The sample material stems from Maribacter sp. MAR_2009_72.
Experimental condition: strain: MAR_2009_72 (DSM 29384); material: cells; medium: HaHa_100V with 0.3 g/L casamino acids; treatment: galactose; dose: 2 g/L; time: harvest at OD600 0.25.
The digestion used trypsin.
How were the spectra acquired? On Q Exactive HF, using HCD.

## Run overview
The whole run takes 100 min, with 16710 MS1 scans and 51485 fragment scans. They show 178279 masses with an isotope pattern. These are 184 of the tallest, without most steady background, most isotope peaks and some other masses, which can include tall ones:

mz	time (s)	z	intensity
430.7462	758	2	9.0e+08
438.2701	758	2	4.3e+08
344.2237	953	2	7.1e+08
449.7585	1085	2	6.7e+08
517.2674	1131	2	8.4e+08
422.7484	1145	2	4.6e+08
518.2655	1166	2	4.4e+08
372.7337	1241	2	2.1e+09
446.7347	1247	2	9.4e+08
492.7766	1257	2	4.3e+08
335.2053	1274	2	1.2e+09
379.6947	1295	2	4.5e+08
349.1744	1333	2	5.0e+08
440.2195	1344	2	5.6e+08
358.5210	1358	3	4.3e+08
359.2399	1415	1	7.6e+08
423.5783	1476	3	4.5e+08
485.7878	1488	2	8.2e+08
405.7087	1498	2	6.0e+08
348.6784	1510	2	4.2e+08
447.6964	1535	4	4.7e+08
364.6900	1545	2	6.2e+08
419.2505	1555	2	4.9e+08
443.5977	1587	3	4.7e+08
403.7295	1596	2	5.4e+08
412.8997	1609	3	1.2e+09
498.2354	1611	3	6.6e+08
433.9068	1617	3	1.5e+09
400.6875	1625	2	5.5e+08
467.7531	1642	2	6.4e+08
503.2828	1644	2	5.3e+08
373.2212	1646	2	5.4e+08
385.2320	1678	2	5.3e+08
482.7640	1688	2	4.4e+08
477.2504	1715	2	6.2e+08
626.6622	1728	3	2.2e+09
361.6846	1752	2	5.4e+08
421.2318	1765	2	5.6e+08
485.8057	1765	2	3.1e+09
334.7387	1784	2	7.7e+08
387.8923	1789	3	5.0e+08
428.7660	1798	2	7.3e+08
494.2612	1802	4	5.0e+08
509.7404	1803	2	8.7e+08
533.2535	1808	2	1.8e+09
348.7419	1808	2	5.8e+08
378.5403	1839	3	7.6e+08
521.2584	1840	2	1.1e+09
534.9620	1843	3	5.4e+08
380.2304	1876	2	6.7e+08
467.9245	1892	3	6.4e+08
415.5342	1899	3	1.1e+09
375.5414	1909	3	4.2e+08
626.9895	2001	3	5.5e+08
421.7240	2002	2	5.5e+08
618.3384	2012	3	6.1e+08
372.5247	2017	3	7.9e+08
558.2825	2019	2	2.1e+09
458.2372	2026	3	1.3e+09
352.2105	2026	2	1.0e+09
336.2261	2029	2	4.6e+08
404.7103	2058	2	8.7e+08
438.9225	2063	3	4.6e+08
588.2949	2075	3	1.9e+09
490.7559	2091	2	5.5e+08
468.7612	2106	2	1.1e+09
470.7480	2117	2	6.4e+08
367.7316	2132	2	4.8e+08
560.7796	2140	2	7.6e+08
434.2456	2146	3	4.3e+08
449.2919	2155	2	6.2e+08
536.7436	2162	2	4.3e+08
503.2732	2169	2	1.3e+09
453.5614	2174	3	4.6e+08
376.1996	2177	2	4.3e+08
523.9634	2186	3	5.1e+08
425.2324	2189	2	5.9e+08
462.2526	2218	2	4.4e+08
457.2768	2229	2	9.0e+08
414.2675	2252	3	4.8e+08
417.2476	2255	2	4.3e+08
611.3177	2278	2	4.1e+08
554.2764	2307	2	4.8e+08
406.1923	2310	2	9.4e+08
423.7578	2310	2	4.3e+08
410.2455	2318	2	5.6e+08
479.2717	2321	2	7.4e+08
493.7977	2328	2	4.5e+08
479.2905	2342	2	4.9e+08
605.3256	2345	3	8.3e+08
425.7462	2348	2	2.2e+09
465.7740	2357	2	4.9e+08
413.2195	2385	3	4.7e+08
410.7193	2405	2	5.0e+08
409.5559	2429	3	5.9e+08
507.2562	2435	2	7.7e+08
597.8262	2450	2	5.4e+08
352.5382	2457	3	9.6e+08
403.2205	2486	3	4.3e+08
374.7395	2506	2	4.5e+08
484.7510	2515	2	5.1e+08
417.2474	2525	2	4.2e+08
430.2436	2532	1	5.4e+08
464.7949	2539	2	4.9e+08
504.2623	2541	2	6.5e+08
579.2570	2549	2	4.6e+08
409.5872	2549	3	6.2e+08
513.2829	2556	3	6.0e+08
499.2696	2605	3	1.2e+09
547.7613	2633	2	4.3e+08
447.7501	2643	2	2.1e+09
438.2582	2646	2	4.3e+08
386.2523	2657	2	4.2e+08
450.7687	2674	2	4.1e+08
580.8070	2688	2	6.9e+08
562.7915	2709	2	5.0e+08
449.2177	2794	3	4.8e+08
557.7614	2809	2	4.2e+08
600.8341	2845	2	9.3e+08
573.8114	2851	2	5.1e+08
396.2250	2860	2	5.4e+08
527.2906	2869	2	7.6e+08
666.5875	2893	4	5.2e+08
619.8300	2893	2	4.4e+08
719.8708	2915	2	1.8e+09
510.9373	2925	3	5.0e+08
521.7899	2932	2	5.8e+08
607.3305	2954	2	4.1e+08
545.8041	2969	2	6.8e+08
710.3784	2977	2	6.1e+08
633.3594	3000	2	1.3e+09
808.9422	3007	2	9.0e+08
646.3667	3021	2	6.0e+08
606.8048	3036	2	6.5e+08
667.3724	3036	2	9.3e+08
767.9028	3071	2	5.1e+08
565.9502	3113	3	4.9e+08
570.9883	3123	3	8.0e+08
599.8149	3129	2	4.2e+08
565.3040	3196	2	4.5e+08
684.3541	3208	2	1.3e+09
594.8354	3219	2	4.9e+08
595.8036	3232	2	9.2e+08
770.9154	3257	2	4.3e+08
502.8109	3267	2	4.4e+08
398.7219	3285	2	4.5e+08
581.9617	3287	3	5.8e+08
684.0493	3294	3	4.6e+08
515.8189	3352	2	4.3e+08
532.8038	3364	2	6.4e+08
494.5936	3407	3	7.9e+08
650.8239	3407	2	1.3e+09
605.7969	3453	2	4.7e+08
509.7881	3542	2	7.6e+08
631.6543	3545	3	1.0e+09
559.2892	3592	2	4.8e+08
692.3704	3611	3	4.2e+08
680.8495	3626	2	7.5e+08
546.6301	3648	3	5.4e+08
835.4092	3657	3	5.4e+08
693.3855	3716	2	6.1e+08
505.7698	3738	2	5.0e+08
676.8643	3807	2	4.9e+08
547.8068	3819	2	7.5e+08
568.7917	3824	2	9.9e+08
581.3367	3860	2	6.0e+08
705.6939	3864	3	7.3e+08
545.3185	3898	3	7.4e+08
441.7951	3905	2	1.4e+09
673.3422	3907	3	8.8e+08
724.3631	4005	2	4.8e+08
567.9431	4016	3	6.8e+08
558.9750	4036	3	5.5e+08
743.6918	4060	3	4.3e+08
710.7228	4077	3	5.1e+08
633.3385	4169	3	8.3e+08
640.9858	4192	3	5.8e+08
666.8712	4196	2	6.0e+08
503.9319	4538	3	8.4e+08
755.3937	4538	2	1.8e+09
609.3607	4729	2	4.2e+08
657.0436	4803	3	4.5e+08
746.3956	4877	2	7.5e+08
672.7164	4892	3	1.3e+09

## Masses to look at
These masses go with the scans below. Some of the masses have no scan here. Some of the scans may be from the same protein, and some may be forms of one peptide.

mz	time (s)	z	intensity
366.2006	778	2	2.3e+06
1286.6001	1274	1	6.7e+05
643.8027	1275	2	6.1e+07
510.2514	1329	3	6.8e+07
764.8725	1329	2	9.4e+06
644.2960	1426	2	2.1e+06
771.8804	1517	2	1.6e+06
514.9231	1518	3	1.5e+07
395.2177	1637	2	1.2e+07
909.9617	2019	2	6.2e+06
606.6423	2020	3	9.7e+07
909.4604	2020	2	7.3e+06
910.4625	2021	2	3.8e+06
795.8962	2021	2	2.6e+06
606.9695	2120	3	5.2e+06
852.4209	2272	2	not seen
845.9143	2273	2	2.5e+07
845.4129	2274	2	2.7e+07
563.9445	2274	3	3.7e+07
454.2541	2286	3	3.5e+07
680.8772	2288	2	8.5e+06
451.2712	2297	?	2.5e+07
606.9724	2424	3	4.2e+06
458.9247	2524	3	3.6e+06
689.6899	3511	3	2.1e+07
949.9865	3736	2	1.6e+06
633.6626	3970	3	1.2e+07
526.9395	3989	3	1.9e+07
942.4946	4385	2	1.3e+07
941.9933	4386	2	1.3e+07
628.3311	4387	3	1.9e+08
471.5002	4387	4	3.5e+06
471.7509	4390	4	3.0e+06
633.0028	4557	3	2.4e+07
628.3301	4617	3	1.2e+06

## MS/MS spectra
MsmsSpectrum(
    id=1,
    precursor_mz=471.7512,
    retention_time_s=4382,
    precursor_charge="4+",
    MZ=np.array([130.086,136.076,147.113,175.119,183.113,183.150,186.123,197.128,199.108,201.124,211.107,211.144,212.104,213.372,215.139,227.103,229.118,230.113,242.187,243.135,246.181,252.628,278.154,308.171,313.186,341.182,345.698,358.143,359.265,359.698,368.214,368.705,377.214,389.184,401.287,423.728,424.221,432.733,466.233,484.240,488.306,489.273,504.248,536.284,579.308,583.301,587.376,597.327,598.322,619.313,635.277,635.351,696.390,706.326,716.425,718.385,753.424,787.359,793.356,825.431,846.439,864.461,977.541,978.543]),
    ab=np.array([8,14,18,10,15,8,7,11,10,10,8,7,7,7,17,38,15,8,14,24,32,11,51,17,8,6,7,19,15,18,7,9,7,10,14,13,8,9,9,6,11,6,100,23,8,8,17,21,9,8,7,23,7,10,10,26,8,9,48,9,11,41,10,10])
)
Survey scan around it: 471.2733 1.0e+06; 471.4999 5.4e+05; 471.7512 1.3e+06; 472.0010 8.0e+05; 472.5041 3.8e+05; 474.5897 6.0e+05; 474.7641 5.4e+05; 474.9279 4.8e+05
Ions assigned: 147.113: y1, 278.154: y2, 504.248: y4, 252.628: y4++, 706.326: y6, 793.356: y7, 308.171: b3, 536.284: b5, 635.351: b6, 368.705: b7++, 864.461: b8, 432.733: b8++, 977.541: b9, 489.273: b9++, 130.086: y1-NH3, 389.184: y3-H2O, 718.385: b7-H2O, 359.698: b7-H2O++, 846.439: b8-H2O, 423.728: b8-H2O++, 424.221: b8-NH3++, 183.113: internal-VT-H2O, 199.108: internal-PE-CO, 201.124: internal-VT, 212.104: internal-TQ-H2O, 227.103: internal-PE, 229.118: internal-ID, 230.113: internal-TQ, 358.143: internal-MPE, 978.543: b9 M+1
Putative peptide: VAHIDVTQLLSAMPEMK with an M+1 precursor [confident]
Protein: Outer membrane protein (SAMN05192545_2729, A0ABY0URP3, Maribacter dokdonensis)

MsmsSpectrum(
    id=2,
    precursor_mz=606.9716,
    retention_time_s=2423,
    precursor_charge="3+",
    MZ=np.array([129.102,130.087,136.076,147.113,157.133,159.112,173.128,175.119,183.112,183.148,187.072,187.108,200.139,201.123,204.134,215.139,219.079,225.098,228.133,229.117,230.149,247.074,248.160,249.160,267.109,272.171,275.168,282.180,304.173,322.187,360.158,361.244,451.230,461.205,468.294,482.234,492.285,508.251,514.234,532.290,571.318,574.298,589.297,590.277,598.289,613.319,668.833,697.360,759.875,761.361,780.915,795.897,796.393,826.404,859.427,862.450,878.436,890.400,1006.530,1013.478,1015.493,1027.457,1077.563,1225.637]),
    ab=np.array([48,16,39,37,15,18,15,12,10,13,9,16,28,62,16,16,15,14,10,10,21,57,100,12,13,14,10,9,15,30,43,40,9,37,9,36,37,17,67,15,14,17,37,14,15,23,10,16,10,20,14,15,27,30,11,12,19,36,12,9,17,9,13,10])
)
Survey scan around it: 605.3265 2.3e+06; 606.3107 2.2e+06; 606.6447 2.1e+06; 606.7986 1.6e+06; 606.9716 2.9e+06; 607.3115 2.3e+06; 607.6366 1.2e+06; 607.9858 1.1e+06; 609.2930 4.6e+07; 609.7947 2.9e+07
Ions assigned: 147.113: y1, 1006.530: y8, 1077.563: y9, 795.897: y14++, 229.117: b2, 129.102: y1-H2O, 130.087: y1-NH3, 201.123: a2, 796.393: y14++ M+1
Putative peptide: N[Deamidated]IGEAQQAAQQEFQKK [tentative]; alternatively NIGEAQ[Deamidated]QAAQQEFQKK [doubtful]; alternatively NIGEAQQ[Deamidated]AAQQEFQKK [doubtful]
Protein: Outer membrane protein (SAMN05192545_2729, A0ABY0URP3, Maribacter dokdonensis), if the peptide is right

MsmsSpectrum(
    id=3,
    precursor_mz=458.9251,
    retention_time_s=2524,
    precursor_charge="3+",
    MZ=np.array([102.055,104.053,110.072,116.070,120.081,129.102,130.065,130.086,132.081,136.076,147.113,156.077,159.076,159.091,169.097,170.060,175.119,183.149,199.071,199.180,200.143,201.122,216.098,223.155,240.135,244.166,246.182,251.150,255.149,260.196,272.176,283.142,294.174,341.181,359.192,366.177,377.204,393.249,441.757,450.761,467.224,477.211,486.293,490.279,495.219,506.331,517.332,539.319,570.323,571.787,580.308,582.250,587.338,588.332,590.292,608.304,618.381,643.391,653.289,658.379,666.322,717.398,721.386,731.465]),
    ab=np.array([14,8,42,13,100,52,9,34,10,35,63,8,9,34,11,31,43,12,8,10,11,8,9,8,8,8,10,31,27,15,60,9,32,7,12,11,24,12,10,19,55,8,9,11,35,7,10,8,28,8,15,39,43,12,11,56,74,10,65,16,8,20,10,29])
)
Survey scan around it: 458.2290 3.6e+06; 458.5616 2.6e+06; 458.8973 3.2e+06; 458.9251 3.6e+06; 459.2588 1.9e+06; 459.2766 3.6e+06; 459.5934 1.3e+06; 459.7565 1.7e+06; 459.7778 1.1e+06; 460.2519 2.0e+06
Ions assigned: 147.113: y1, 377.204: y3, 490.279: y4, 587.338: y5, 294.174: y5++, 658.379: y6, 570.323: b5, 717.398: b6, 129.102: y1-H2O, 130.086: y1-NH3, 359.192: y3-H2O, 450.761: y8-H2O++, 240.135: b2-NH3, 120.081: b2-H2O++, 102.055: E immonium
Putative peptide: KQAELFAPISE[Methyl]K [fairly confident]
Protein: Outer membrane protein (SAMN05192545_2729, A0ABY0URP3, Maribacter dokdonensis)

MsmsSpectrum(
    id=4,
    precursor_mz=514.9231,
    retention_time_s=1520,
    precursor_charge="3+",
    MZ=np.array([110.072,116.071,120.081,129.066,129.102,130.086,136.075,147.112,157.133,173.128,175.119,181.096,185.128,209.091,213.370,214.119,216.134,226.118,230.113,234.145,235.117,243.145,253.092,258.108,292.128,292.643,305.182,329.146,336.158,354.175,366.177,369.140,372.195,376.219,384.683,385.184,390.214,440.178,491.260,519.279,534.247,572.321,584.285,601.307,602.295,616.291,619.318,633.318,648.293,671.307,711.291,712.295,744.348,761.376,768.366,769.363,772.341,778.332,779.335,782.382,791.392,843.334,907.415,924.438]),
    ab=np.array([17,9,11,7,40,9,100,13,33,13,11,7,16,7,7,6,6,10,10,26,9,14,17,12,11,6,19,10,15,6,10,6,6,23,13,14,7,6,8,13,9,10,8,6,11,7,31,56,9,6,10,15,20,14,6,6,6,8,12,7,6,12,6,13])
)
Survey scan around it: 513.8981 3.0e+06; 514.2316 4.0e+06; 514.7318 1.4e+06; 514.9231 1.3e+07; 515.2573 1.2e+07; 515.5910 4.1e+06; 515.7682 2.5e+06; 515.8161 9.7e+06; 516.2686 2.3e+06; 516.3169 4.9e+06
Ions assigned: 147.112: y1, 234.145: y2, 305.182: y3, 376.219: y4, 519.279: y5, 633.318: y6, 761.376: y7, 924.438: y8, 385.184: y10+++, 243.145: b2, 390.214: b3, 491.260: b4, 619.318: b5, 782.382: b6, 129.102: y1-H2O, 130.086: y1-NH3, 216.134: y2-H2O, 616.291: y6-NH3, 744.348: y7-NH3, 907.415: y8-NH3, 226.118: b2-NH3, 601.307: b5-H2O, 602.295: b5-NH3, 230.113: internal-TQ, 258.108: internal-NE[Methyl], 292.128: internal-QY, 329.146: internal-NE[Methyl]A, 120.081: F immonium, 136.075: Y immonium
Putative peptide: NKFTQYQNE[Methyl]AASK [fairly confident]
Protein: Outer membrane protein (SAMN05192545_2729, A0ABY0URP3, Maribacter dokdonensis)

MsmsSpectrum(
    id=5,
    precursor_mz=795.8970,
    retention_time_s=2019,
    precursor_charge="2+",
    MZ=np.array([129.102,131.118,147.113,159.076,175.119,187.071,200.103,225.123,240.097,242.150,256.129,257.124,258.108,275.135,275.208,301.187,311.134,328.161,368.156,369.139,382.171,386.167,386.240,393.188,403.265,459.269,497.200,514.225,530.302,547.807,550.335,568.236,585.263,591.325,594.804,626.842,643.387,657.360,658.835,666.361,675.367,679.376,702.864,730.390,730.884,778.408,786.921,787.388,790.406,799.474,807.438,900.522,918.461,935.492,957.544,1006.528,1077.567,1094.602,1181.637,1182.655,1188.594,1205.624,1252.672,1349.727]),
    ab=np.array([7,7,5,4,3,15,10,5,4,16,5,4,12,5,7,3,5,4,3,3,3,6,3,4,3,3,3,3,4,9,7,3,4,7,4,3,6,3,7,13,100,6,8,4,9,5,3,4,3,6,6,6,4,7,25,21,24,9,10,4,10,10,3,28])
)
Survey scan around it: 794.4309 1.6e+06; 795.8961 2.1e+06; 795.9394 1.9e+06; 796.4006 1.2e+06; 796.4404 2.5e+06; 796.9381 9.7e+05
Ions assigned: 147.113: y1, 275.208: y2, 403.265: y3, 550.335: y4, 679.376: y5, 807.438: y6, 935.492: y7, 1006.528: y8, 1077.567: y9, 1205.624: y10, 702.864: y12++, 187.071: b2, 258.108: b3, 386.167: b4, 514.225: b5, 585.263: b6, 129.102: y1-H2O, 386.240: y3-NH3, 790.406: y6-NH3, 918.461: y7-NH3, 1188.594: y10-NH3, 594.804: y10-NH3++, 658.835: y11-NH3++, 240.097: b3-H2O, 368.156: b4-H2O, 369.139: b4-NH3, 497.200: b5-NH3, 568.236: b6-NH3, 159.076: a2, 787.388: prec-NH3++, 328.161: internal-AQQ
Putative peptide: GEAQQAAQQEFQKK [confident]
Protein: Outer membrane protein (SAMN05192545_2729, A0ABY0URP3, Maribacter dokdonensis)

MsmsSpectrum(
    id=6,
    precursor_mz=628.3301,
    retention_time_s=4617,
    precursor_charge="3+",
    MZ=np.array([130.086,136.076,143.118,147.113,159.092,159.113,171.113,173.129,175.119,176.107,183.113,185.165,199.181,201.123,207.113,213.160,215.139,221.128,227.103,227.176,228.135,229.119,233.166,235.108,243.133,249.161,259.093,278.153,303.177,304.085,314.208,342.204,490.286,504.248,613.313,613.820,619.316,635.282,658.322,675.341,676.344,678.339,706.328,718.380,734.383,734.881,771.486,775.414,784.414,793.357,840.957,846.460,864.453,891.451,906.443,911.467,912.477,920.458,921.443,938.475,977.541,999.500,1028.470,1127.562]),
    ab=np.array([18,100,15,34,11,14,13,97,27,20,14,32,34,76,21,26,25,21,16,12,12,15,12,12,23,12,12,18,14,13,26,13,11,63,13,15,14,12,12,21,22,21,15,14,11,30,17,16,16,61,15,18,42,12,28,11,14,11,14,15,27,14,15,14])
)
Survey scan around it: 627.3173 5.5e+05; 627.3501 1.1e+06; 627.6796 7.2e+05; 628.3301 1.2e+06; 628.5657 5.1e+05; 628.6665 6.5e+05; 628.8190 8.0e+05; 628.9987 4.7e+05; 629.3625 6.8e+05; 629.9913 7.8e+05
Ions assigned: 147.113: y1, 278.153: y2, 504.248: y4, 635.282: y5, 706.328: y6, 793.357: y7, 906.443: y8, 171.113: b2, 864.453: b8, 977.541: b9, 130.086: y1-NH3, 143.118: a2, 314.208: internal-LLS
Putative peptide: VAHIDVTQLLSAMPEMK [confident]
Protein: Outer membrane protein (SAMN05192545_2729, A0ABY0URP3, Maribacter dokdonensis)

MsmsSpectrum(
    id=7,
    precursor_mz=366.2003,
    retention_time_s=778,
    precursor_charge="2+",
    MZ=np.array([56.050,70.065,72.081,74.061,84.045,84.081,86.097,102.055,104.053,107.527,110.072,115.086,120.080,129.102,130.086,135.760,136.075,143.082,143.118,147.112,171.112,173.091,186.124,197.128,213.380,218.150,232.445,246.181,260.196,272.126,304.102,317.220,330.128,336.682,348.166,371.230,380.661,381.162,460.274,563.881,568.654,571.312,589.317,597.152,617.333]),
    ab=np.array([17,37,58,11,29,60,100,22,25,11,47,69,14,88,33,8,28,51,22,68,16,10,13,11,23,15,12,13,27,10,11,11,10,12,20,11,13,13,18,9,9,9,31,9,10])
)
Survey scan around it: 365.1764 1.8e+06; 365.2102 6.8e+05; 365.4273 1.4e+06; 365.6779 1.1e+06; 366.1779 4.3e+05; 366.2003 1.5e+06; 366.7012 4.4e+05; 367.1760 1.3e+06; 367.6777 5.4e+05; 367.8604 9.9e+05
Ions assigned: 147.112: y1, 260.196: y2, 460.274: y4, 589.317: y5, 143.082: b2, 272.126: b3, 129.102: y1-H2O, 130.086: y1-NH3, 371.230: y3-H2O, 571.312: y5-H2O, 115.086: a2, 330.128: internal-EAE, 84.045: E-H2O immonium, 84.081: K-NH3 immonium, 86.097: L/I immonium, 102.055: E immonium
Putative peptide: AAEAELK [fairly confident]
Protein: Outer membrane protein (SAMN05192545_2729, A0ABY0URP3, Maribacter dokdonensis)

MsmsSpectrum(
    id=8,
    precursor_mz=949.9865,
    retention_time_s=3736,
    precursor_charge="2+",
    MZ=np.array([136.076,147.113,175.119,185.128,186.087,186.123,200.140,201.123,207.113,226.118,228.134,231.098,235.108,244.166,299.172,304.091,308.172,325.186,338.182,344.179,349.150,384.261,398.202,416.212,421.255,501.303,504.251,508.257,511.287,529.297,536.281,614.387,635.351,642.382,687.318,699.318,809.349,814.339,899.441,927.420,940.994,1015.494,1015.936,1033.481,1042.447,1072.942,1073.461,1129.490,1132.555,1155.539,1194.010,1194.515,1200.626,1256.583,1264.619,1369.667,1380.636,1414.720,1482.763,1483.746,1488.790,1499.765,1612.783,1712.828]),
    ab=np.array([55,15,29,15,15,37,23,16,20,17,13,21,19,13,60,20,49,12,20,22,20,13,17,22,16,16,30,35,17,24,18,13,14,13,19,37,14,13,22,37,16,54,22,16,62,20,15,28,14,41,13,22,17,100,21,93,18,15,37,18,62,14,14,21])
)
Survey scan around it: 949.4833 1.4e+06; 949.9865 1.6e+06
Ions assigned: 175.119: y1, 338.182: y2, 699.318: y5, 814.339: y6, 927.420: y7, 1042.447: y8, 1155.539: y9, 1256.583: y10, 1369.667: y11, 1482.763: y12, 1712.828: y14, 186.123: b2, 416.212: b4, 529.297: b5, 642.382: b6, 398.202: b4-H2O, 511.287: b5-H2O, 1414.720: b13-NH3, 501.303: a5, 614.387: a6, 231.098: internal-TE, 344.179: internal-TEI, 136.076: Y immonium
Putative peptide: GKTEILTLDLDTMEYR with an M+1 precursor [fairly confident]
Protein: 3-hydroxyacyl-CoA dehydrogenase (SAMN05192545_1032, A0ABY0U8C1, Maribacter dokdonensis)

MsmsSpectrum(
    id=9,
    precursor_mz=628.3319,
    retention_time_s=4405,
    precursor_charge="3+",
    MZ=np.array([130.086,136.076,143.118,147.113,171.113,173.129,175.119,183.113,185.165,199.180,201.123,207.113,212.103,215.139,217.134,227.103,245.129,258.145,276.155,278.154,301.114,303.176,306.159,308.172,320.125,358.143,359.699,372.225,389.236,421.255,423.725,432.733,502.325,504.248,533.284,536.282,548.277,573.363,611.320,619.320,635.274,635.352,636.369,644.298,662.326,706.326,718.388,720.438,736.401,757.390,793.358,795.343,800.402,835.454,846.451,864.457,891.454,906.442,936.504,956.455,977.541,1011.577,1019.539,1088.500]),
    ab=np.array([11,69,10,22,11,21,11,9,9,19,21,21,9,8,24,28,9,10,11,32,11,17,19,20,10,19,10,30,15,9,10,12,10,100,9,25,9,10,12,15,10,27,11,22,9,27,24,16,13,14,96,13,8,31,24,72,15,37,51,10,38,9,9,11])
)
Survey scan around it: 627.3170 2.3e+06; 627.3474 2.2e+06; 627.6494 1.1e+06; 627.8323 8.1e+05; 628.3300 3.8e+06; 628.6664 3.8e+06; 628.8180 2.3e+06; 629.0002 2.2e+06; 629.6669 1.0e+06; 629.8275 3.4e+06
The same precursor as scan 6, but 4 min earlier. The peaks in common include scan 6's b8, b9, y1, y2, y4, y6, y7 and y8.
Ions assigned: 147.113: y1, 278.154: y2, 504.248: y4, 706.326: y6, 793.358: y7, 906.442: y8, 171.113: b2, 308.172: b3, 421.255: b4, 536.282: b5, 635.352: b6, 736.401: b7, 864.457: b8, 432.733: b8++, 977.541: b9, 130.086: y1-NH3, 718.388: b7-H2O, 359.699: b7-H2O++, 846.451: b8-H2O, 423.725: b8-H2O++, 143.118: a2, 173.129: internal-VT-CO, 183.113: internal-VT-H2O, 201.123: internal-VT, 227.103: internal-PE, 358.143: internal-MPE
Putative peptide: VAHIDVTQLLSAMPEMK [confident]
Protein: Outer membrane protein (SAMN05192545_2729, A0ABY0URP3, Maribacter dokdonensis)

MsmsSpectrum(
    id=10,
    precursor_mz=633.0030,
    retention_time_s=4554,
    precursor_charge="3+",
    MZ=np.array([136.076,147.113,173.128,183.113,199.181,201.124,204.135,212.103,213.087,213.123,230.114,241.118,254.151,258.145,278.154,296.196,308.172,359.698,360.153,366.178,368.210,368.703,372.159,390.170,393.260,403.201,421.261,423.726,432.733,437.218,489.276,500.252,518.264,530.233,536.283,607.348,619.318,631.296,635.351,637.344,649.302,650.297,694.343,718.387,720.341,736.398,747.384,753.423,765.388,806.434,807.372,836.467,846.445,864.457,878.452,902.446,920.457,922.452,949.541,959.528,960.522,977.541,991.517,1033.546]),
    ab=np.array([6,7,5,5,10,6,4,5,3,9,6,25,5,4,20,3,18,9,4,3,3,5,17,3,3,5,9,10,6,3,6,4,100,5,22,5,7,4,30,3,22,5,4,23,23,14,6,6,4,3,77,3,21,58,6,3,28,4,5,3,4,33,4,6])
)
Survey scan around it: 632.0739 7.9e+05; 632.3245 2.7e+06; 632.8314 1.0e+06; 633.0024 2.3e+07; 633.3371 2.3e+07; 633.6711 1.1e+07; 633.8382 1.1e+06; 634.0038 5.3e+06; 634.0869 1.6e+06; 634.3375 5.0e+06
Against scan 9, the neutral mass is about 14.01 Da heavier. Recurring here: scan 9's b5, b6, b7, b8, b8++, b9, y1 and y2. Moved by the same mass: that scan's y4 to 518.264, y6 to 720.341, y7 to 807.372, y8 to 920.457.
Ions assigned: 147.113: y1, 278.154: y2, 518.264: y4, 649.302: y5, 720.341: y6, 807.372: y7, 920.457: y8, 1033.546: y9, 308.172: b3, 536.283: b5, 635.351: b6, 736.398: b7, 368.703: b7++, 864.457: b8, 432.733: b8++, 977.541: b9, 489.276: b9++, 403.201: y3-H2O, 500.252: y4-H2O, 631.296: y5-H2O, 902.446: y8-H2O, 718.387: b7-H2O, 359.698: b7-H2O++, 846.445: b8-H2O, 423.726: b8-H2O++, 959.528: b9-H2O, 960.522: b9-NH3, 836.467: a8, 949.541: a9, 173.128: internal-VT-CO, 183.113: internal-VT-H2O, 201.124: internal-VT, 212.103: internal-TQ-H2O, 213.123: internal-PE[Methyl]-CO, 230.114: internal-TQ, 241.118: internal-PE[Methyl], 366.178: internal-HID, 372.159: internal-MPE[Methyl], 437.218: internal-AHID
Putative peptide: VAHIDVTQLLSAMPE[Methyl]MK [fairly confident]
Protein: Outer membrane protein (SAMN05192545_2729, A0ABY0URP3, Maribacter dokdonensis)

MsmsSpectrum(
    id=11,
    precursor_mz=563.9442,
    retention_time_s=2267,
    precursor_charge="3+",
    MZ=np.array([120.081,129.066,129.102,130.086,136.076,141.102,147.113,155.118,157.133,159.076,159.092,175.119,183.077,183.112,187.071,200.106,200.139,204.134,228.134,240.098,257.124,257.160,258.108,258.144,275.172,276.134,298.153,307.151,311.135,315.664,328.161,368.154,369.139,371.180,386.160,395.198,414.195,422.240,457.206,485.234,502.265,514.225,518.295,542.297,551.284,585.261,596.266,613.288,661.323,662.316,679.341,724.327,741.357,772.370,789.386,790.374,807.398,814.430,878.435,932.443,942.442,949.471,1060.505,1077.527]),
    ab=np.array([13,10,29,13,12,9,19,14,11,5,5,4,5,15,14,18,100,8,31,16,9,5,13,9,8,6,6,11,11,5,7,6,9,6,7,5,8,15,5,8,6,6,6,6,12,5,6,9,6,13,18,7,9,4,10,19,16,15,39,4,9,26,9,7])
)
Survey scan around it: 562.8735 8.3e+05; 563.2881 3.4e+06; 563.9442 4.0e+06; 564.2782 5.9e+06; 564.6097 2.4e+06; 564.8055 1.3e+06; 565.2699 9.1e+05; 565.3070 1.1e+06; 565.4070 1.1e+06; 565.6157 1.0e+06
Ions assigned: 147.113: y1, 275.172: y2, 422.240: y3, 551.284: y4, 679.341: y5, 807.398: y6, 878.435: y7, 949.471: y8, 1077.527: y9, 228.134: b2, 414.195: b4, 485.234: b5, 613.288: b6, 741.357: b7, 129.102: y1-H2O, 130.086: y1-NH3, 258.144: y2-NH3, 661.323: y5-H2O, 662.316: y5-NH3, 789.386: y6-H2O, 790.374: y6-NH3, 395.198: y6-H2O++, 932.443: y8-NH3, 1060.505: y9-NH3, 596.266: b6-NH3, 724.327: b7-NH3, 200.139: a2, 257.160: a3, 159.076: internal-GE-CO, 187.071: internal-GE, 240.098: internal-QE-H2O, 257.124: internal-QQ, 258.108: internal-QE, 276.134: internal-FQ, 328.161: internal-AQQ, 457.206: internal-EAQQ, 120.081: F immonium
Putative peptide: NIGEAQQAAQQEFQK [confident]
Protein: Outer membrane protein (SAMN05192545_2729, A0ABY0URP3, Maribacter dokdonensis)

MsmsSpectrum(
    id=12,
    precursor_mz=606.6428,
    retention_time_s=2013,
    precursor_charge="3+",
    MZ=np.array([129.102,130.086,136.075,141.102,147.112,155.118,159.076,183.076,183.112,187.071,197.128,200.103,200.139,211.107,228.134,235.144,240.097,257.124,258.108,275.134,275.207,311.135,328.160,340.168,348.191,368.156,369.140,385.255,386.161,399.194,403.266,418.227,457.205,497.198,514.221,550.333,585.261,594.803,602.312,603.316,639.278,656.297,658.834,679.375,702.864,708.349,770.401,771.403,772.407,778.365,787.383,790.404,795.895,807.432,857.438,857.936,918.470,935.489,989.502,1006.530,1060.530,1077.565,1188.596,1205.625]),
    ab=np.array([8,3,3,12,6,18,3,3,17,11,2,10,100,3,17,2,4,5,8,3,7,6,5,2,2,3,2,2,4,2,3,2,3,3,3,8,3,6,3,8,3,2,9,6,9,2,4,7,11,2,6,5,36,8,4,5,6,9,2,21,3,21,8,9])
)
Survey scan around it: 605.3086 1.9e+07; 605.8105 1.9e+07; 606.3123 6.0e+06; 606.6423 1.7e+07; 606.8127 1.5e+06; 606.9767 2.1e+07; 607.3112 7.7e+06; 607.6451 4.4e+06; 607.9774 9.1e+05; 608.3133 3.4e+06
Compared with scan 11, the neutral mass is about 128.10 Da heavier. Shared peaks include that scan's b2 and y1. Moved by the same mass: that scan's y2 to 403.266 (y3 here), y3 to 550.333 (y4 here), y4 to 679.375 (y5 here), y5 to 807.432 (y6 here), y6 to 935.489 (y7 here).
Ions assigned: 147.112: y1, 275.207: y2, 403.266: y3, 550.333: y4, 679.375: y5, 807.432: y6, 935.489: y7, 1006.530: y8, 1077.565: y9, 1205.625: y10, 603.316: y10++, 702.864: y12++, 795.895: y14++, 228.134: b2, 129.102: y1-H2O, 130.086: y1-NH3, 385.255: y3-H2O, 790.404: y6-NH3, 918.470: y7-NH3, 989.502: y8-NH3, 1060.530: y9-NH3, 1188.596: y10-NH3, 594.803: y10-NH3++, 658.834: y11-NH3++, 787.383: y14-NH3++, 211.107: b2-NH3, 200.139: a2, 159.076: internal-GE-CO, 187.071: internal-GE, 200.103: internal-AQ, 240.097: internal-QE-H2O, 257.124: internal-QQ, 258.108: internal-QE, 328.160: internal-AQQ, 457.205: internal-EAQQ
Putative peptide: NIGEAQQAAQQEFQKK [confident]
Protein: Outer membrane protein (SAMN05192545_2729, A0ABY0URP3, Maribacter dokdonensis)

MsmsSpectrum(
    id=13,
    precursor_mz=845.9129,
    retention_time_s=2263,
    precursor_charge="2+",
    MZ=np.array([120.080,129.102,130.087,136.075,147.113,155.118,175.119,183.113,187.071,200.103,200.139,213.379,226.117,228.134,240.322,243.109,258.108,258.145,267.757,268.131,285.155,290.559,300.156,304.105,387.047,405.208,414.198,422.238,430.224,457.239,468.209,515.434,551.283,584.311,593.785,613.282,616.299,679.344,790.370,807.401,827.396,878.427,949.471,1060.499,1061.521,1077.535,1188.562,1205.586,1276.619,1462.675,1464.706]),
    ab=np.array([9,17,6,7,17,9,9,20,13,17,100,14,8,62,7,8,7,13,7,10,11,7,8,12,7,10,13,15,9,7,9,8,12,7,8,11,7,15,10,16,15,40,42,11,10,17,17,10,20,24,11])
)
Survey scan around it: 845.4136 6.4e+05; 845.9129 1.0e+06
Ions assigned: 147.113: y1, 422.238: y3, 551.283: y4, 679.344: y5, 807.401: y6, 878.427: y7, 949.471: y8, 1077.535: y9, 1205.586: y10, 1276.619: y11, 1462.675: y13, 228.134: b2, 285.155: b3, 414.198: b4, 129.102: y1-H2O, 130.087: y1-NH3, 258.145: y2-NH3, 405.208: y3-NH3, 790.370: y6-NH3, 1060.499: y9-NH3, 1188.562: y10-NH3, 268.131: b3-NH3, 468.209: b5-NH3, 200.139: a2, 187.071: internal-GE, 200.103: internal-AQ, 258.108: internal-QE, 300.156: internal-IGE, 120.080: F immonium
Putative peptide: NIGEAQQAAQQEFQK with an M+1 precursor [confident]
Protein: Outer membrane protein (SAMN05192545_2729, A0ABY0URP3, Maribacter dokdonensis)

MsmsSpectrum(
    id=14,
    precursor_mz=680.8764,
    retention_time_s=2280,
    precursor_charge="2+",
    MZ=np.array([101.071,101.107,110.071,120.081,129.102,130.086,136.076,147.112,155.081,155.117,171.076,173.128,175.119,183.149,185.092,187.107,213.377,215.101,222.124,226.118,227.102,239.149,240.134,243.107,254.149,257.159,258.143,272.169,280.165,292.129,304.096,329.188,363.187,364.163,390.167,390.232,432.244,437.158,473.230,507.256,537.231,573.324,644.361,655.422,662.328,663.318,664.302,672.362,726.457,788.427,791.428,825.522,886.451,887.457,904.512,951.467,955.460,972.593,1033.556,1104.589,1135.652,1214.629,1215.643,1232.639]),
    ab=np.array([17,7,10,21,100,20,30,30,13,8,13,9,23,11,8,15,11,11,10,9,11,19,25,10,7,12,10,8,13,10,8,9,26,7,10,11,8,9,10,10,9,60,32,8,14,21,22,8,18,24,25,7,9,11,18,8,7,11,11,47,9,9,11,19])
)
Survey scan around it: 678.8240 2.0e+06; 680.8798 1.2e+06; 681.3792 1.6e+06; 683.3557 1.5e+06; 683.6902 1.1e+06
Against scan 3, this peptide measures about 14.02 Da lighter. The peaks in common include that scan's y1. Shifted by that mass: scan 3's y3 to 363.187, y5 to 573.324, y6 to 644.361.
Ions assigned: 147.112: y1, 363.187: y3, 573.324: y5, 644.361: y6, 791.428: y7, 904.512: y8, 1033.556: y9, 1104.589: y10, 1232.639: y11, 257.159: b2, 788.427: b7, 1214.629: b11, 129.102: y1-H2O, 130.086: y1-NH3, 258.143: y2-H2O, 239.149: b2-H2O, 240.134: b2-NH3, 101.107: a1, 672.362: prec-NH3++, 101.071: Q immonium, 120.081: F immonium
Putative peptide: KQAELFAPISEK [confident]
Protein: Outer membrane protein (SAMN05192545_2729, A0ABY0URP3, Maribacter dokdonensis)

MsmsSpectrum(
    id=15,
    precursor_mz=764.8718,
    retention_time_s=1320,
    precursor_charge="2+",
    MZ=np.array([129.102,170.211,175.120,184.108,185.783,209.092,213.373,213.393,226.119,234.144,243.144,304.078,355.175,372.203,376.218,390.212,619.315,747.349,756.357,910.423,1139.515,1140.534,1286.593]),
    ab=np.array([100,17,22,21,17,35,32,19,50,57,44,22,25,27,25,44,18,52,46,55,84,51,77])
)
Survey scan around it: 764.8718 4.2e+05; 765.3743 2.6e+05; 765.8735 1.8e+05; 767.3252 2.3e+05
Against scan 4, this peptide measures about 14.02 Da lighter. Recurring here: scan 4's b2, b3, b5, y2 and y4. Shifted by that mass: that scan's y8 to 910.423.
Ions assigned: 234.144: y2, 376.218: y4, 910.423: y8, 1139.515: y10, 1286.593: y11, 243.144: b2, 390.212: b3, 619.315: b5, 129.102: y1-H2O, 226.119: b2-NH3, 372.203: b3-H2O, 756.357: prec-NH3++
Putative peptide: NKFTQYQNEAASK [confident]
Protein: Outer membrane protein (SAMN05192545_2729, A0ABY0URP3, Maribacter dokdonensis)

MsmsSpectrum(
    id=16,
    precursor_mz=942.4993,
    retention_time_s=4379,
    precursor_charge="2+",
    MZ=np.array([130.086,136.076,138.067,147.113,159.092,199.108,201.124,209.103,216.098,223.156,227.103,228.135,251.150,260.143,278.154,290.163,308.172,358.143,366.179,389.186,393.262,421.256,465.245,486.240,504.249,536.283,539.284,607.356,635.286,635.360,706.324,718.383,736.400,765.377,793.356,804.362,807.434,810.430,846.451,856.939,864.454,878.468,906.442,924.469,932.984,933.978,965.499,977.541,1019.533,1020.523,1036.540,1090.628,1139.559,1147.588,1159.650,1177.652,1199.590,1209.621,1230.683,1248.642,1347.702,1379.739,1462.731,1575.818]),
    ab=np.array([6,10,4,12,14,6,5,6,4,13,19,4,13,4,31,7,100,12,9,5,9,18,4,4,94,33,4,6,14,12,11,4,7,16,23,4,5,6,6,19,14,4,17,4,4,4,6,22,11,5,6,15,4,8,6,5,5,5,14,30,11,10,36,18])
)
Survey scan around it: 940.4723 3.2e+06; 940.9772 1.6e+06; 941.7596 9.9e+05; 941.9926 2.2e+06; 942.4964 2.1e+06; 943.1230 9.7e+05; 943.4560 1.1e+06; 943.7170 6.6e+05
Ions assigned: 147.113: y1, 278.154: y2, 504.249: y4, 635.286: y5, 706.324: y6, 793.356: y7, 906.442: y8, 1019.533: y9, 1147.588: y10, 1248.642: y11, 1347.702: y12, 1462.731: y13, 1575.818: y14, 856.939: y15++, 308.172: b3, 421.256: b4, 536.283: b5, 736.400: b7, 864.454: b8, 977.541: b9, 1090.628: b10, 1177.652: b11, 1379.739: b13, 130.086: y1-NH3, 260.143: y2-H2O, 389.186: y3-H2O, 486.240: y4-H2O, 290.163: b3-H2O, 718.383: b7-H2O, 846.451: b8-H2O, 1159.650: b11-H2O, 1230.683: b12-H2O, 393.262: a4, 932.984: prec-H2O++, 199.108: internal-PE-CO, 201.124: internal-VT, 209.103: internal-AH, 223.156: internal-HI-CO, 227.103: internal-PE, 251.150: internal-HI, 358.143: internal-MPE, 366.179: internal-HID, 465.245: internal-HIDV
Putative peptide: VAHIDVTQLLSAMPEMK with an M+1 precursor [confident]
Protein: Outer membrane protein (SAMN05192545_2729, A0ABY0URP3, Maribacter dokdonensis)

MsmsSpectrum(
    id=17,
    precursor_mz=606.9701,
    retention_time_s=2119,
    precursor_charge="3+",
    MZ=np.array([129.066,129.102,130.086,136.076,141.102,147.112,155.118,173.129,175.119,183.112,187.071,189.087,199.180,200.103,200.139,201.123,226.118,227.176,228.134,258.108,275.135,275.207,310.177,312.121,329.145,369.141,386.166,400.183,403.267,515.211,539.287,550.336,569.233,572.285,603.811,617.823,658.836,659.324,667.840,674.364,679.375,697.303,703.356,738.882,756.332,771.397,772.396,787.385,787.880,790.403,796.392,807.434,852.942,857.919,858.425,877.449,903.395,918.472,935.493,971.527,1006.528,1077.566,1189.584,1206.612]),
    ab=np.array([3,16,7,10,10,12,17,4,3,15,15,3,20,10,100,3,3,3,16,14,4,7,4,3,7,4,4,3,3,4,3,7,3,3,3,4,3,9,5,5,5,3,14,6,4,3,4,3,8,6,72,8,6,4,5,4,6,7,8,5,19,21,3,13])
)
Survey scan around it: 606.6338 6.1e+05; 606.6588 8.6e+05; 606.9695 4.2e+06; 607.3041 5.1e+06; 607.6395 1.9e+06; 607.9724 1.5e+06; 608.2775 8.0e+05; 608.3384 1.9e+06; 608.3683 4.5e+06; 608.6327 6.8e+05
Against scan 12, the neutral mass is about 0.98 Da heavier. The peaks in common include that scan's y2, y3, y4, y5, y6, y7, y8 and y9. Moved by the same mass, divided by the ion's charge: scan 12's y10 to 1206.612, y10++ to 603.811, y12++ to 703.356, y14++ to 796.392.
Ions assigned: 147.112: y1, 275.207: y2, 403.267: y3, 550.336: y4, 679.375: y5, 807.434: y6, 935.493: y7, 1006.528: y8, 1077.566: y9, 539.287: y9++, 1206.612: y10, 603.811: y10++, 667.840: y11++, 703.356: y12++, 796.392: y14++, 852.942: y15++, 228.134: b2, 129.102: y1-H2O, 130.086: y1-NH3, 790.403: y6-NH3, 918.472: y7-NH3, 1189.584: y10-NH3, 658.836: y11-H2O++, 659.324: y11-NH3++, 787.385: y14-H2O++, 787.880: y14-NH3++, 200.139: a2, 187.071: internal-GE, 200.103: internal-AQ, 258.108: internal-QQ[Deamidated], 329.145: internal-EAQ, 386.166: internal-QQE, 400.183: internal-AQQ[Deamidated]A
Putative peptide: NIGEAQQ[Deamidated]AAQQEFQKK [confident]
Protein: Outer membrane protein (SAMN05192545_2729, A0ABY0URP3, Maribacter dokdonensis)

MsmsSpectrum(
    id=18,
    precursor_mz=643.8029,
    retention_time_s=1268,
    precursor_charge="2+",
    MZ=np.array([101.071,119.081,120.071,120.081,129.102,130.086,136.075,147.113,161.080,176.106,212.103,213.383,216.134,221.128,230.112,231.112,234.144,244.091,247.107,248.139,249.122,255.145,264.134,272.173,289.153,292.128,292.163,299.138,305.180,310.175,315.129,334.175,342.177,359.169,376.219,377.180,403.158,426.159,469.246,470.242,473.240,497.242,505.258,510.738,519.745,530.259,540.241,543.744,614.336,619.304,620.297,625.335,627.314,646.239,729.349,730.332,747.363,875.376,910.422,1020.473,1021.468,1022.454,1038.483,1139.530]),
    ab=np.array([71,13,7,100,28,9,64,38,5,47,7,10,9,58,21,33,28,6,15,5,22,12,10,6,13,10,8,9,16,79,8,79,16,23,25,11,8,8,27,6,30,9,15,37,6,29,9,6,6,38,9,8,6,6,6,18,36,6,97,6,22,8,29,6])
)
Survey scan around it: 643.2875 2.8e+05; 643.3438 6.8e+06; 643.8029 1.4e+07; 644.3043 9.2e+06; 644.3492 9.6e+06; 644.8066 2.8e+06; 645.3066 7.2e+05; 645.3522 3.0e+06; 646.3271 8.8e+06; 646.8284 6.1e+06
Relative to scan 15, this peptide measures about 242.14 Da lighter. The peaks in common include that scan's y2, y4, y8 and y10. Shifted by that mass: that scan's b5 to 377.180 (b3 here).
Ions assigned: 147.113: y1, 234.144: y2, 305.180: y3, 376.219: y4, 505.258: y5, 619.304: y6, 747.363: y7, 910.422: y8, 1038.483: y9, 519.745: y9++, 1139.530: y10, 249.122: b2, 377.180: b3, 540.241: b4, 129.102: y1-H2O, 130.086: y1-NH3, 216.134: y2-H2O, 729.349: y7-H2O, 730.332: y7-NH3, 1020.473: y9-H2O, 510.738: y9-H2O++, 231.112: b2-H2O, 359.169: b3-H2O, 221.128: a2, 212.103: internal-TQ-H2O, 230.112: internal-TQ, 244.091: internal-NE, 264.134: internal-QY-CO, 292.128: internal-QY, 315.129: internal-NEA, 101.071: Q immonium, 120.081: F immonium, 136.075: Y immonium
Putative peptide: FTQYQNEAASK [confident]
Protein: Outer membrane protein (SAMN05192545_2729, A0ABY0URP3, Maribacter dokdonensis)

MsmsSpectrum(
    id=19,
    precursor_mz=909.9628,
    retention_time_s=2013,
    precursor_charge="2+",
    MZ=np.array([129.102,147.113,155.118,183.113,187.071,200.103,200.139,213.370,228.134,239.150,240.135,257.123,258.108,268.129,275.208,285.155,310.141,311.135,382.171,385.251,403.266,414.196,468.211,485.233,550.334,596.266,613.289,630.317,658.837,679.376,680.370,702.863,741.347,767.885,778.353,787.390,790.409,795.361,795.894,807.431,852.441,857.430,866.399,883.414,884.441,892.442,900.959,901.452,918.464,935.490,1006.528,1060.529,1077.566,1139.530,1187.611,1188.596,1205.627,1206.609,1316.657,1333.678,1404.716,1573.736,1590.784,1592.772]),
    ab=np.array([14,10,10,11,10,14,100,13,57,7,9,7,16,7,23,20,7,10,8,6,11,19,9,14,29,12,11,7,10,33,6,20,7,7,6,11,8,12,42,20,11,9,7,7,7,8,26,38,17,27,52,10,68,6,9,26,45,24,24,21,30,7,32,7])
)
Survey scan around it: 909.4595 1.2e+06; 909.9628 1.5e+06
Ions assigned: 147.113: y1, 275.208: y2, 403.266: y3, 550.334: y4, 679.376: y5, 807.431: y6, 935.490: y7, 1006.528: y8, 1077.566: y9, 1205.627: y10, 1333.678: y11, 1404.716: y12, 702.863: y12++, 1590.784: y14, 795.894: y14++, 852.441: y15++, 228.134: b2, 285.155: b3, 414.196: b4, 485.233: b5, 613.289: b6, 741.347: b7, 883.414: b9, 1139.530: b11, 129.102: y1-H2O, 790.409: y6-NH3, 918.464: y7-NH3, 1060.529: y9-NH3, 1187.611: y10-H2O, 1188.596: y10-NH3, 1316.657: y11-NH3, 658.837: y11-NH3++, 787.390: y14-NH3++, 268.129: b3-NH3, 468.211: b5-NH3, 596.266: b6-NH3, 795.361: b8-NH3, 866.399: b9-NH3, 200.139: a2, 187.071: internal-GE, 200.103: internal-AQ, 257.123: internal-QQ, 258.108: internal-QE
Putative peptide: NIGEAQQAAQQEFQKK with an M+1 precursor [confident]
Protein: Outer membrane protein (SAMN05192545_2729, A0ABY0URP3, Maribacter dokdonensis)

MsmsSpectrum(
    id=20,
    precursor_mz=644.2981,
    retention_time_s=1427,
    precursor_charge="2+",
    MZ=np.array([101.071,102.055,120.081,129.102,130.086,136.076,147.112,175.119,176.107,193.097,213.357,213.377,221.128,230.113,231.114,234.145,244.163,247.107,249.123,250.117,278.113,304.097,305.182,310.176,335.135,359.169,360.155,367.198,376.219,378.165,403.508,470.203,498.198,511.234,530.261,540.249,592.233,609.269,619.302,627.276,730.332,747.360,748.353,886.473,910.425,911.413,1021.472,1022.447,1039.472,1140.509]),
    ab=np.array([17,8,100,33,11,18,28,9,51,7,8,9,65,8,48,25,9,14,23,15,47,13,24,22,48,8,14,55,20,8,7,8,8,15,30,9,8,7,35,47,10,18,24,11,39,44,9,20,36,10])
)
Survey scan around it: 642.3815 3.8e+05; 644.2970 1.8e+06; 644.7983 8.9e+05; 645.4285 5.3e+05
Relative to scan 18, this peptide measures about 0.99 Da heavier. Recurring here: scan 18's b2, y1, y2, y3, y4, y6, y7 and y8. Shifted by that mass: that scan's b3 to 378.165, y9 to 1039.472, y10 to 1140.509.
Ions assigned: 147.112: y1, 234.145: y2, 305.182: y3, 376.219: y4, 619.302: y6, 747.360: y7, 910.425: y8, 1039.472: y9, 1140.509: y10, 249.123: b2, 378.165: b3, 129.102: y1-H2O, 130.086: y1-NH3, 730.332: y7-NH3, 1022.447: y9-NH3, 511.234: y9-H2O++, 231.114: b2-H2O, 360.155: b3-H2O, 221.128: a2, 230.113: internal-AAS, 101.071: Q immonium, 102.055: E immonium, 120.081: F immonium, 136.076: Y immonium
Putative peptide: FTQ[Deamidated]YQNEAASK [tentative]; alternatively FTQYQ[Deamidated]NEAASK [doubtful]
Protein: Outer membrane protein (SAMN05192545_2729, A0ABY0URP3, Maribacter dokdonensis)

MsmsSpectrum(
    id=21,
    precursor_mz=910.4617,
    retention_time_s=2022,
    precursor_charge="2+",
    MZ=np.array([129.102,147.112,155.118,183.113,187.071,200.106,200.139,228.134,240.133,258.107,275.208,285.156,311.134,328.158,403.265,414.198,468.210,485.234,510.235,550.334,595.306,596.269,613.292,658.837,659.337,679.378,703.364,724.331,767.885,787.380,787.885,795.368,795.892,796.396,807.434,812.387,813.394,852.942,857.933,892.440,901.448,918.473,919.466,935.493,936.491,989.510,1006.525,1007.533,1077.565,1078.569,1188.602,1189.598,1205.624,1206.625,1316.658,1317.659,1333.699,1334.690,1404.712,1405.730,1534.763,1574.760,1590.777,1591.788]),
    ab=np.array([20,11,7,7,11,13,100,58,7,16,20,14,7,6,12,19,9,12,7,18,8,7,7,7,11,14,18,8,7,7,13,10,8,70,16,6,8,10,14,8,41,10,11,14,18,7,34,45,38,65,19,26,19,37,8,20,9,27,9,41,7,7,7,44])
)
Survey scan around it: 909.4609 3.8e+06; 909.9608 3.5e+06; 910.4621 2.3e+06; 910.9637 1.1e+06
Ions assigned: 147.112: y1, 275.208: y2, 403.265: y3, 550.334: y4, 679.378: y5, 807.434: y6, 935.493: y7, 1006.525: y8, 1077.565: y9, 1205.624: y10, 1404.712: y12, 1590.777: y14, 795.892: y14++, 228.134: b2, 285.156: b3, 414.198: b4, 485.234: b5, 613.292: b6, 812.387: b8, 129.102: y1-H2O, 918.473: y7-NH3, 989.510: y8-NH3, 1188.602: y10-NH3, 1316.658: y11-NH3, 658.837: y11-NH3++, 787.380: y14-NH3++, 468.210: b5-NH3, 596.269: b6-NH3, 724.331: b7-NH3, 795.368: b8-NH3, 200.139: a2, 187.071: internal-GE, 258.107: internal-QE, 328.158: internal-AQQ, 659.337: y11-NH3++ M+1, 787.885: y14-NH3++ M+1, 796.396: y14++ M+1, 813.394: b8 M+1, 936.491: y7 M+1, 1007.533: y8 M+1, 1078.569: y9 M+1, 1189.598: y10-NH3 M+1, 1206.625: y10 M+1, 1317.659: y11-NH3 M+1, 1591.788: y14 M+1
Putative peptide: NIGEAQQAAQQEFQKK with an M+2 precursor [confident]
Protein: Outer membrane protein (SAMN05192545_2729, A0ABY0URP3, Maribacter dokdonensis)

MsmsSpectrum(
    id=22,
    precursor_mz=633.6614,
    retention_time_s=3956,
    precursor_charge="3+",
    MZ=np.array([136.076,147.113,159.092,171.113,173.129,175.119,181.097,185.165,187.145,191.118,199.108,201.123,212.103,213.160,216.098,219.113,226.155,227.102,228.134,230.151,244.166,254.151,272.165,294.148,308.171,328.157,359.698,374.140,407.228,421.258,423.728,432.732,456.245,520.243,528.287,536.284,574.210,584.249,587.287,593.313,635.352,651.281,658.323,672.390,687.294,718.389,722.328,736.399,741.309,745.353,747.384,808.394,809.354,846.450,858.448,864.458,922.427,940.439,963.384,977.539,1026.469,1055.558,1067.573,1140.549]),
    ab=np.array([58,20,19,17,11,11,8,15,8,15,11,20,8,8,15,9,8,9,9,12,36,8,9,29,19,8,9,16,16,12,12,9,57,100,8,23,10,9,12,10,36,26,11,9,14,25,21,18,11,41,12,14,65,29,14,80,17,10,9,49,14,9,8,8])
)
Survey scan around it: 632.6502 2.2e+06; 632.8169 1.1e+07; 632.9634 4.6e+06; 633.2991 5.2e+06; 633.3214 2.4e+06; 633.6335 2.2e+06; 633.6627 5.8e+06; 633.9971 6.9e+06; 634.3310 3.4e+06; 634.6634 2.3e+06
Against scan 9, this peptide measures about 15.99 Da heavier. Recurring here: scan 9's b4, b5, b6, b7, b8, b8++, b9 and y1. Shifted by that mass: scan 9's y2 to 294.148, y4 to 520.243, y6 to 722.328, y7 to 809.354.
Ions assigned: 147.113: y1, 294.148: y2, 520.243: y4, 651.281: y5, 722.328: y6, 809.354: y7, 171.113: b2, 308.171: b3, 421.258: b4, 536.284: b5, 635.352: b6, 736.399: b7, 864.458: b8, 432.732: b8++, 977.539: b9, 230.151: y2-CH4SO, 456.245: y4-CH4SO, 587.287: y5-CH4SO, 658.323: y6-CH4SO, 745.353: y7-CH4SO, 718.389: b7-H2O, 359.698: b7-H2O++, 846.450: b8-H2O, 423.728: b8-H2O++, 173.129: internal-VT-CO, 199.108: internal-PE-CO, 201.123: internal-VT, 227.102: internal-PE, 374.140: internal-PEM[Oxidation]
Putative peptide: VAHIDVTQLLSAMPEM[Oxidation]K [confident]
Protein: Outer membrane protein (SAMN05192545_2729, A0ABY0URP3, Maribacter dokdonensis)
Probably mixed in: NSEENIALSMSQWYPK (3+, m/z 632.96): 244.166: y2, 407.228: y3, 574.210: b5, 687.294: b6, 808.394: y6, 1026.469: y8

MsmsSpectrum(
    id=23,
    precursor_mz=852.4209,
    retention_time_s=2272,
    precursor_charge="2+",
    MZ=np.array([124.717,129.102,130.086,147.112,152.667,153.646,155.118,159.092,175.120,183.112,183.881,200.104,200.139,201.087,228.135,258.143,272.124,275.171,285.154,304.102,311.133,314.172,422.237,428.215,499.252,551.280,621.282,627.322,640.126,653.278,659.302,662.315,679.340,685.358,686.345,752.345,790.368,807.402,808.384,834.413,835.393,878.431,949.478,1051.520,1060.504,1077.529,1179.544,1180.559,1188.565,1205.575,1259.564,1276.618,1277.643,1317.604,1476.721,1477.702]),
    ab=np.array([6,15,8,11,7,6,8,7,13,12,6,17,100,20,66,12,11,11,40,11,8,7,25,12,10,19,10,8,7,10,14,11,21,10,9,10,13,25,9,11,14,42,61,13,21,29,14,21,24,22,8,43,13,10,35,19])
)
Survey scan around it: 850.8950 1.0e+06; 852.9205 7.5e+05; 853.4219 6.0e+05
Compared with scan 11, this peptide measures about 14.02 Da heavier. Recurring here: scan 11's y2, y3, y4, y5, y6, y7, y8 and y9. Shifted by that mass: scan 11's b4 to 428.215, b5 to 499.252.
Ions assigned: 147.112: y1, 275.171: y2, 422.237: y3, 551.280: y4, 679.340: y5, 807.402: y6, 878.431: y7, 949.478: y8, 1077.529: y9, 1205.575: y10, 1276.618: y11, 1476.721: y13, 228.135: b2, 285.154: b3, 428.215: b4, 499.252: b5, 129.102: y1-H2O, 130.086: y1-NH3, 258.143: y2-NH3, 662.315: y5-NH3, 790.368: y6-NH3, 1060.504: y9-NH3, 1188.565: y10-NH3, 808.384: b8-H2O, 200.139: a2, 200.104: internal-AQ, 201.087: internal-GE[Methyl], 272.124: internal-GE[Methyl]A, 314.172: internal-IGE[Methyl]
Putative peptide: NIGE[Methyl]AQQAAQQEFQK [fairly confident]
Protein: Outer membrane protein (SAMN05192545_2729, A0ABY0URP3, Maribacter dokdonensis)

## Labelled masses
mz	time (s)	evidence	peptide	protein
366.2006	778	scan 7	AAEAELK	Outer membrane protein (A0ABY0URP3)
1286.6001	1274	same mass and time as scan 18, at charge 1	FTQYQNEAASK	Outer membrane protein (A0ABY0URP3)
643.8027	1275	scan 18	FTQYQNEAASK	Outer membrane protein (A0ABY0URP3)
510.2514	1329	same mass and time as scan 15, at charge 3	NKFTQYQNEAASK	Outer membrane protein (A0ABY0URP3)
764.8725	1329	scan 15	NKFTQYQNEAASK	Outer membrane protein (A0ABY0URP3)
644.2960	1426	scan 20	FTQ[Deamidated]YQNEAASK (site uncertain)	Outer membrane protein (A0ABY0URP3)
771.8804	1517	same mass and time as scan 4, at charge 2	NKFTQYQNE[Methyl]AASK	Outer membrane protein (A0ABY0URP3)
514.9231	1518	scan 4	NKFTQYQNE[Methyl]AASK	Outer membrane protein (A0ABY0URP3)
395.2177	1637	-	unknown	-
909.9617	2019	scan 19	NIGEAQQAAQQEFQKK with an M+1 precursor	Outer membrane protein (A0ABY0URP3)
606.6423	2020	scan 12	NIGEAQQAAQQEFQKK	Outer membrane protein (A0ABY0URP3)
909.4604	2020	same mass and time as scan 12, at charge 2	NIGEAQQAAQQEFQKK	Outer membrane protein (A0ABY0URP3)
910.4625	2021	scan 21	NIGEAQQAAQQEFQKK with an M+2 precursor	Outer membrane protein (A0ABY0URP3)
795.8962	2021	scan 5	GEAQQAAQQEFQKK	Outer membrane protein (A0ABY0URP3)
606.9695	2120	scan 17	NIGEAQQ[Deamidated]AAQQEFQKK	Outer membrane protein (A0ABY0URP3)
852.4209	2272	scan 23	NIGE[Methyl]AQQAAQQEFQK	Outer membrane protein (A0ABY0URP3)
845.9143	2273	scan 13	NIGEAQQAAQQEFQK with an M+1 precursor	Outer membrane protein (A0ABY0URP3)
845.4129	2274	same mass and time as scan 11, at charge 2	NIGEAQQAAQQEFQK	Outer membrane protein (A0ABY0URP3)
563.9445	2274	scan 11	NIGEAQQAAQQEFQK	Outer membrane protein (A0ABY0URP3)
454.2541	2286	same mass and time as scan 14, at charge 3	KQAELFAPISEK	Outer membrane protein (A0ABY0URP3)
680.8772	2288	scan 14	KQAELFAPISEK	Outer membrane protein (A0ABY0URP3)
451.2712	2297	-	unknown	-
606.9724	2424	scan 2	N[Deamidated]IGEAQQAAQQEFQKK (uncertain)	Outer membrane protein (A0ABY0URP3), if the peptide is right
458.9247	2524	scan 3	KQAELFAPISE[Methyl]K	Outer membrane protein (A0ABY0URP3)
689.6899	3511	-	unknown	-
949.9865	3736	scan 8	GKTEILTLDLDTMEYR with an M+1 precursor	3-hydroxyacyl-CoA dehydrogenase (A0ABY0U8C1)
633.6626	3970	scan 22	VAHIDVTQLLSAMPEM[Oxidation]K	Outer membrane protein (A0ABY0URP3)
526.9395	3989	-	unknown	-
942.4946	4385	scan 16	VAHIDVTQLLSAMPEMK with an M+1 precursor	Outer membrane protein (A0ABY0URP3)
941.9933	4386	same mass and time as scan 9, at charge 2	VAHIDVTQLLSAMPEMK	Outer membrane protein (A0ABY0URP3)
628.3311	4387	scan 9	VAHIDVTQLLSAMPEMK	Outer membrane protein (A0ABY0URP3)
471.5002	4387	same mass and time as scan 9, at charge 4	VAHIDVTQLLSAMPEMK	Outer membrane protein (A0ABY0URP3)
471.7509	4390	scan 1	VAHIDVTQLLSAMPEMK with an M+1 precursor	Outer membrane protein (A0ABY0URP3)
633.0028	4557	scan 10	VAHIDVTQLLSAMPE[Methyl]MK	Outer membrane protein (A0ABY0URP3)
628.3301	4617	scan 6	VAHIDVTQLLSAMPEMK	Outer membrane protein (A0ABY0URP3)

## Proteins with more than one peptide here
- Scans 1, 3, 4, 5, 6, 7, 9, 10, 11, 12, 13, 14, 15, 16, 17, 18, 19, 20, 21, 22 and 23: 8 peptides of Outer membrane protein (SAMN05192545_2729, A0ABY0URP3, Maribacter dokdonensis). These scans cover residues 27-50, 69-81 and 99-125 of its 169 residues. Scan 2 may belong here too.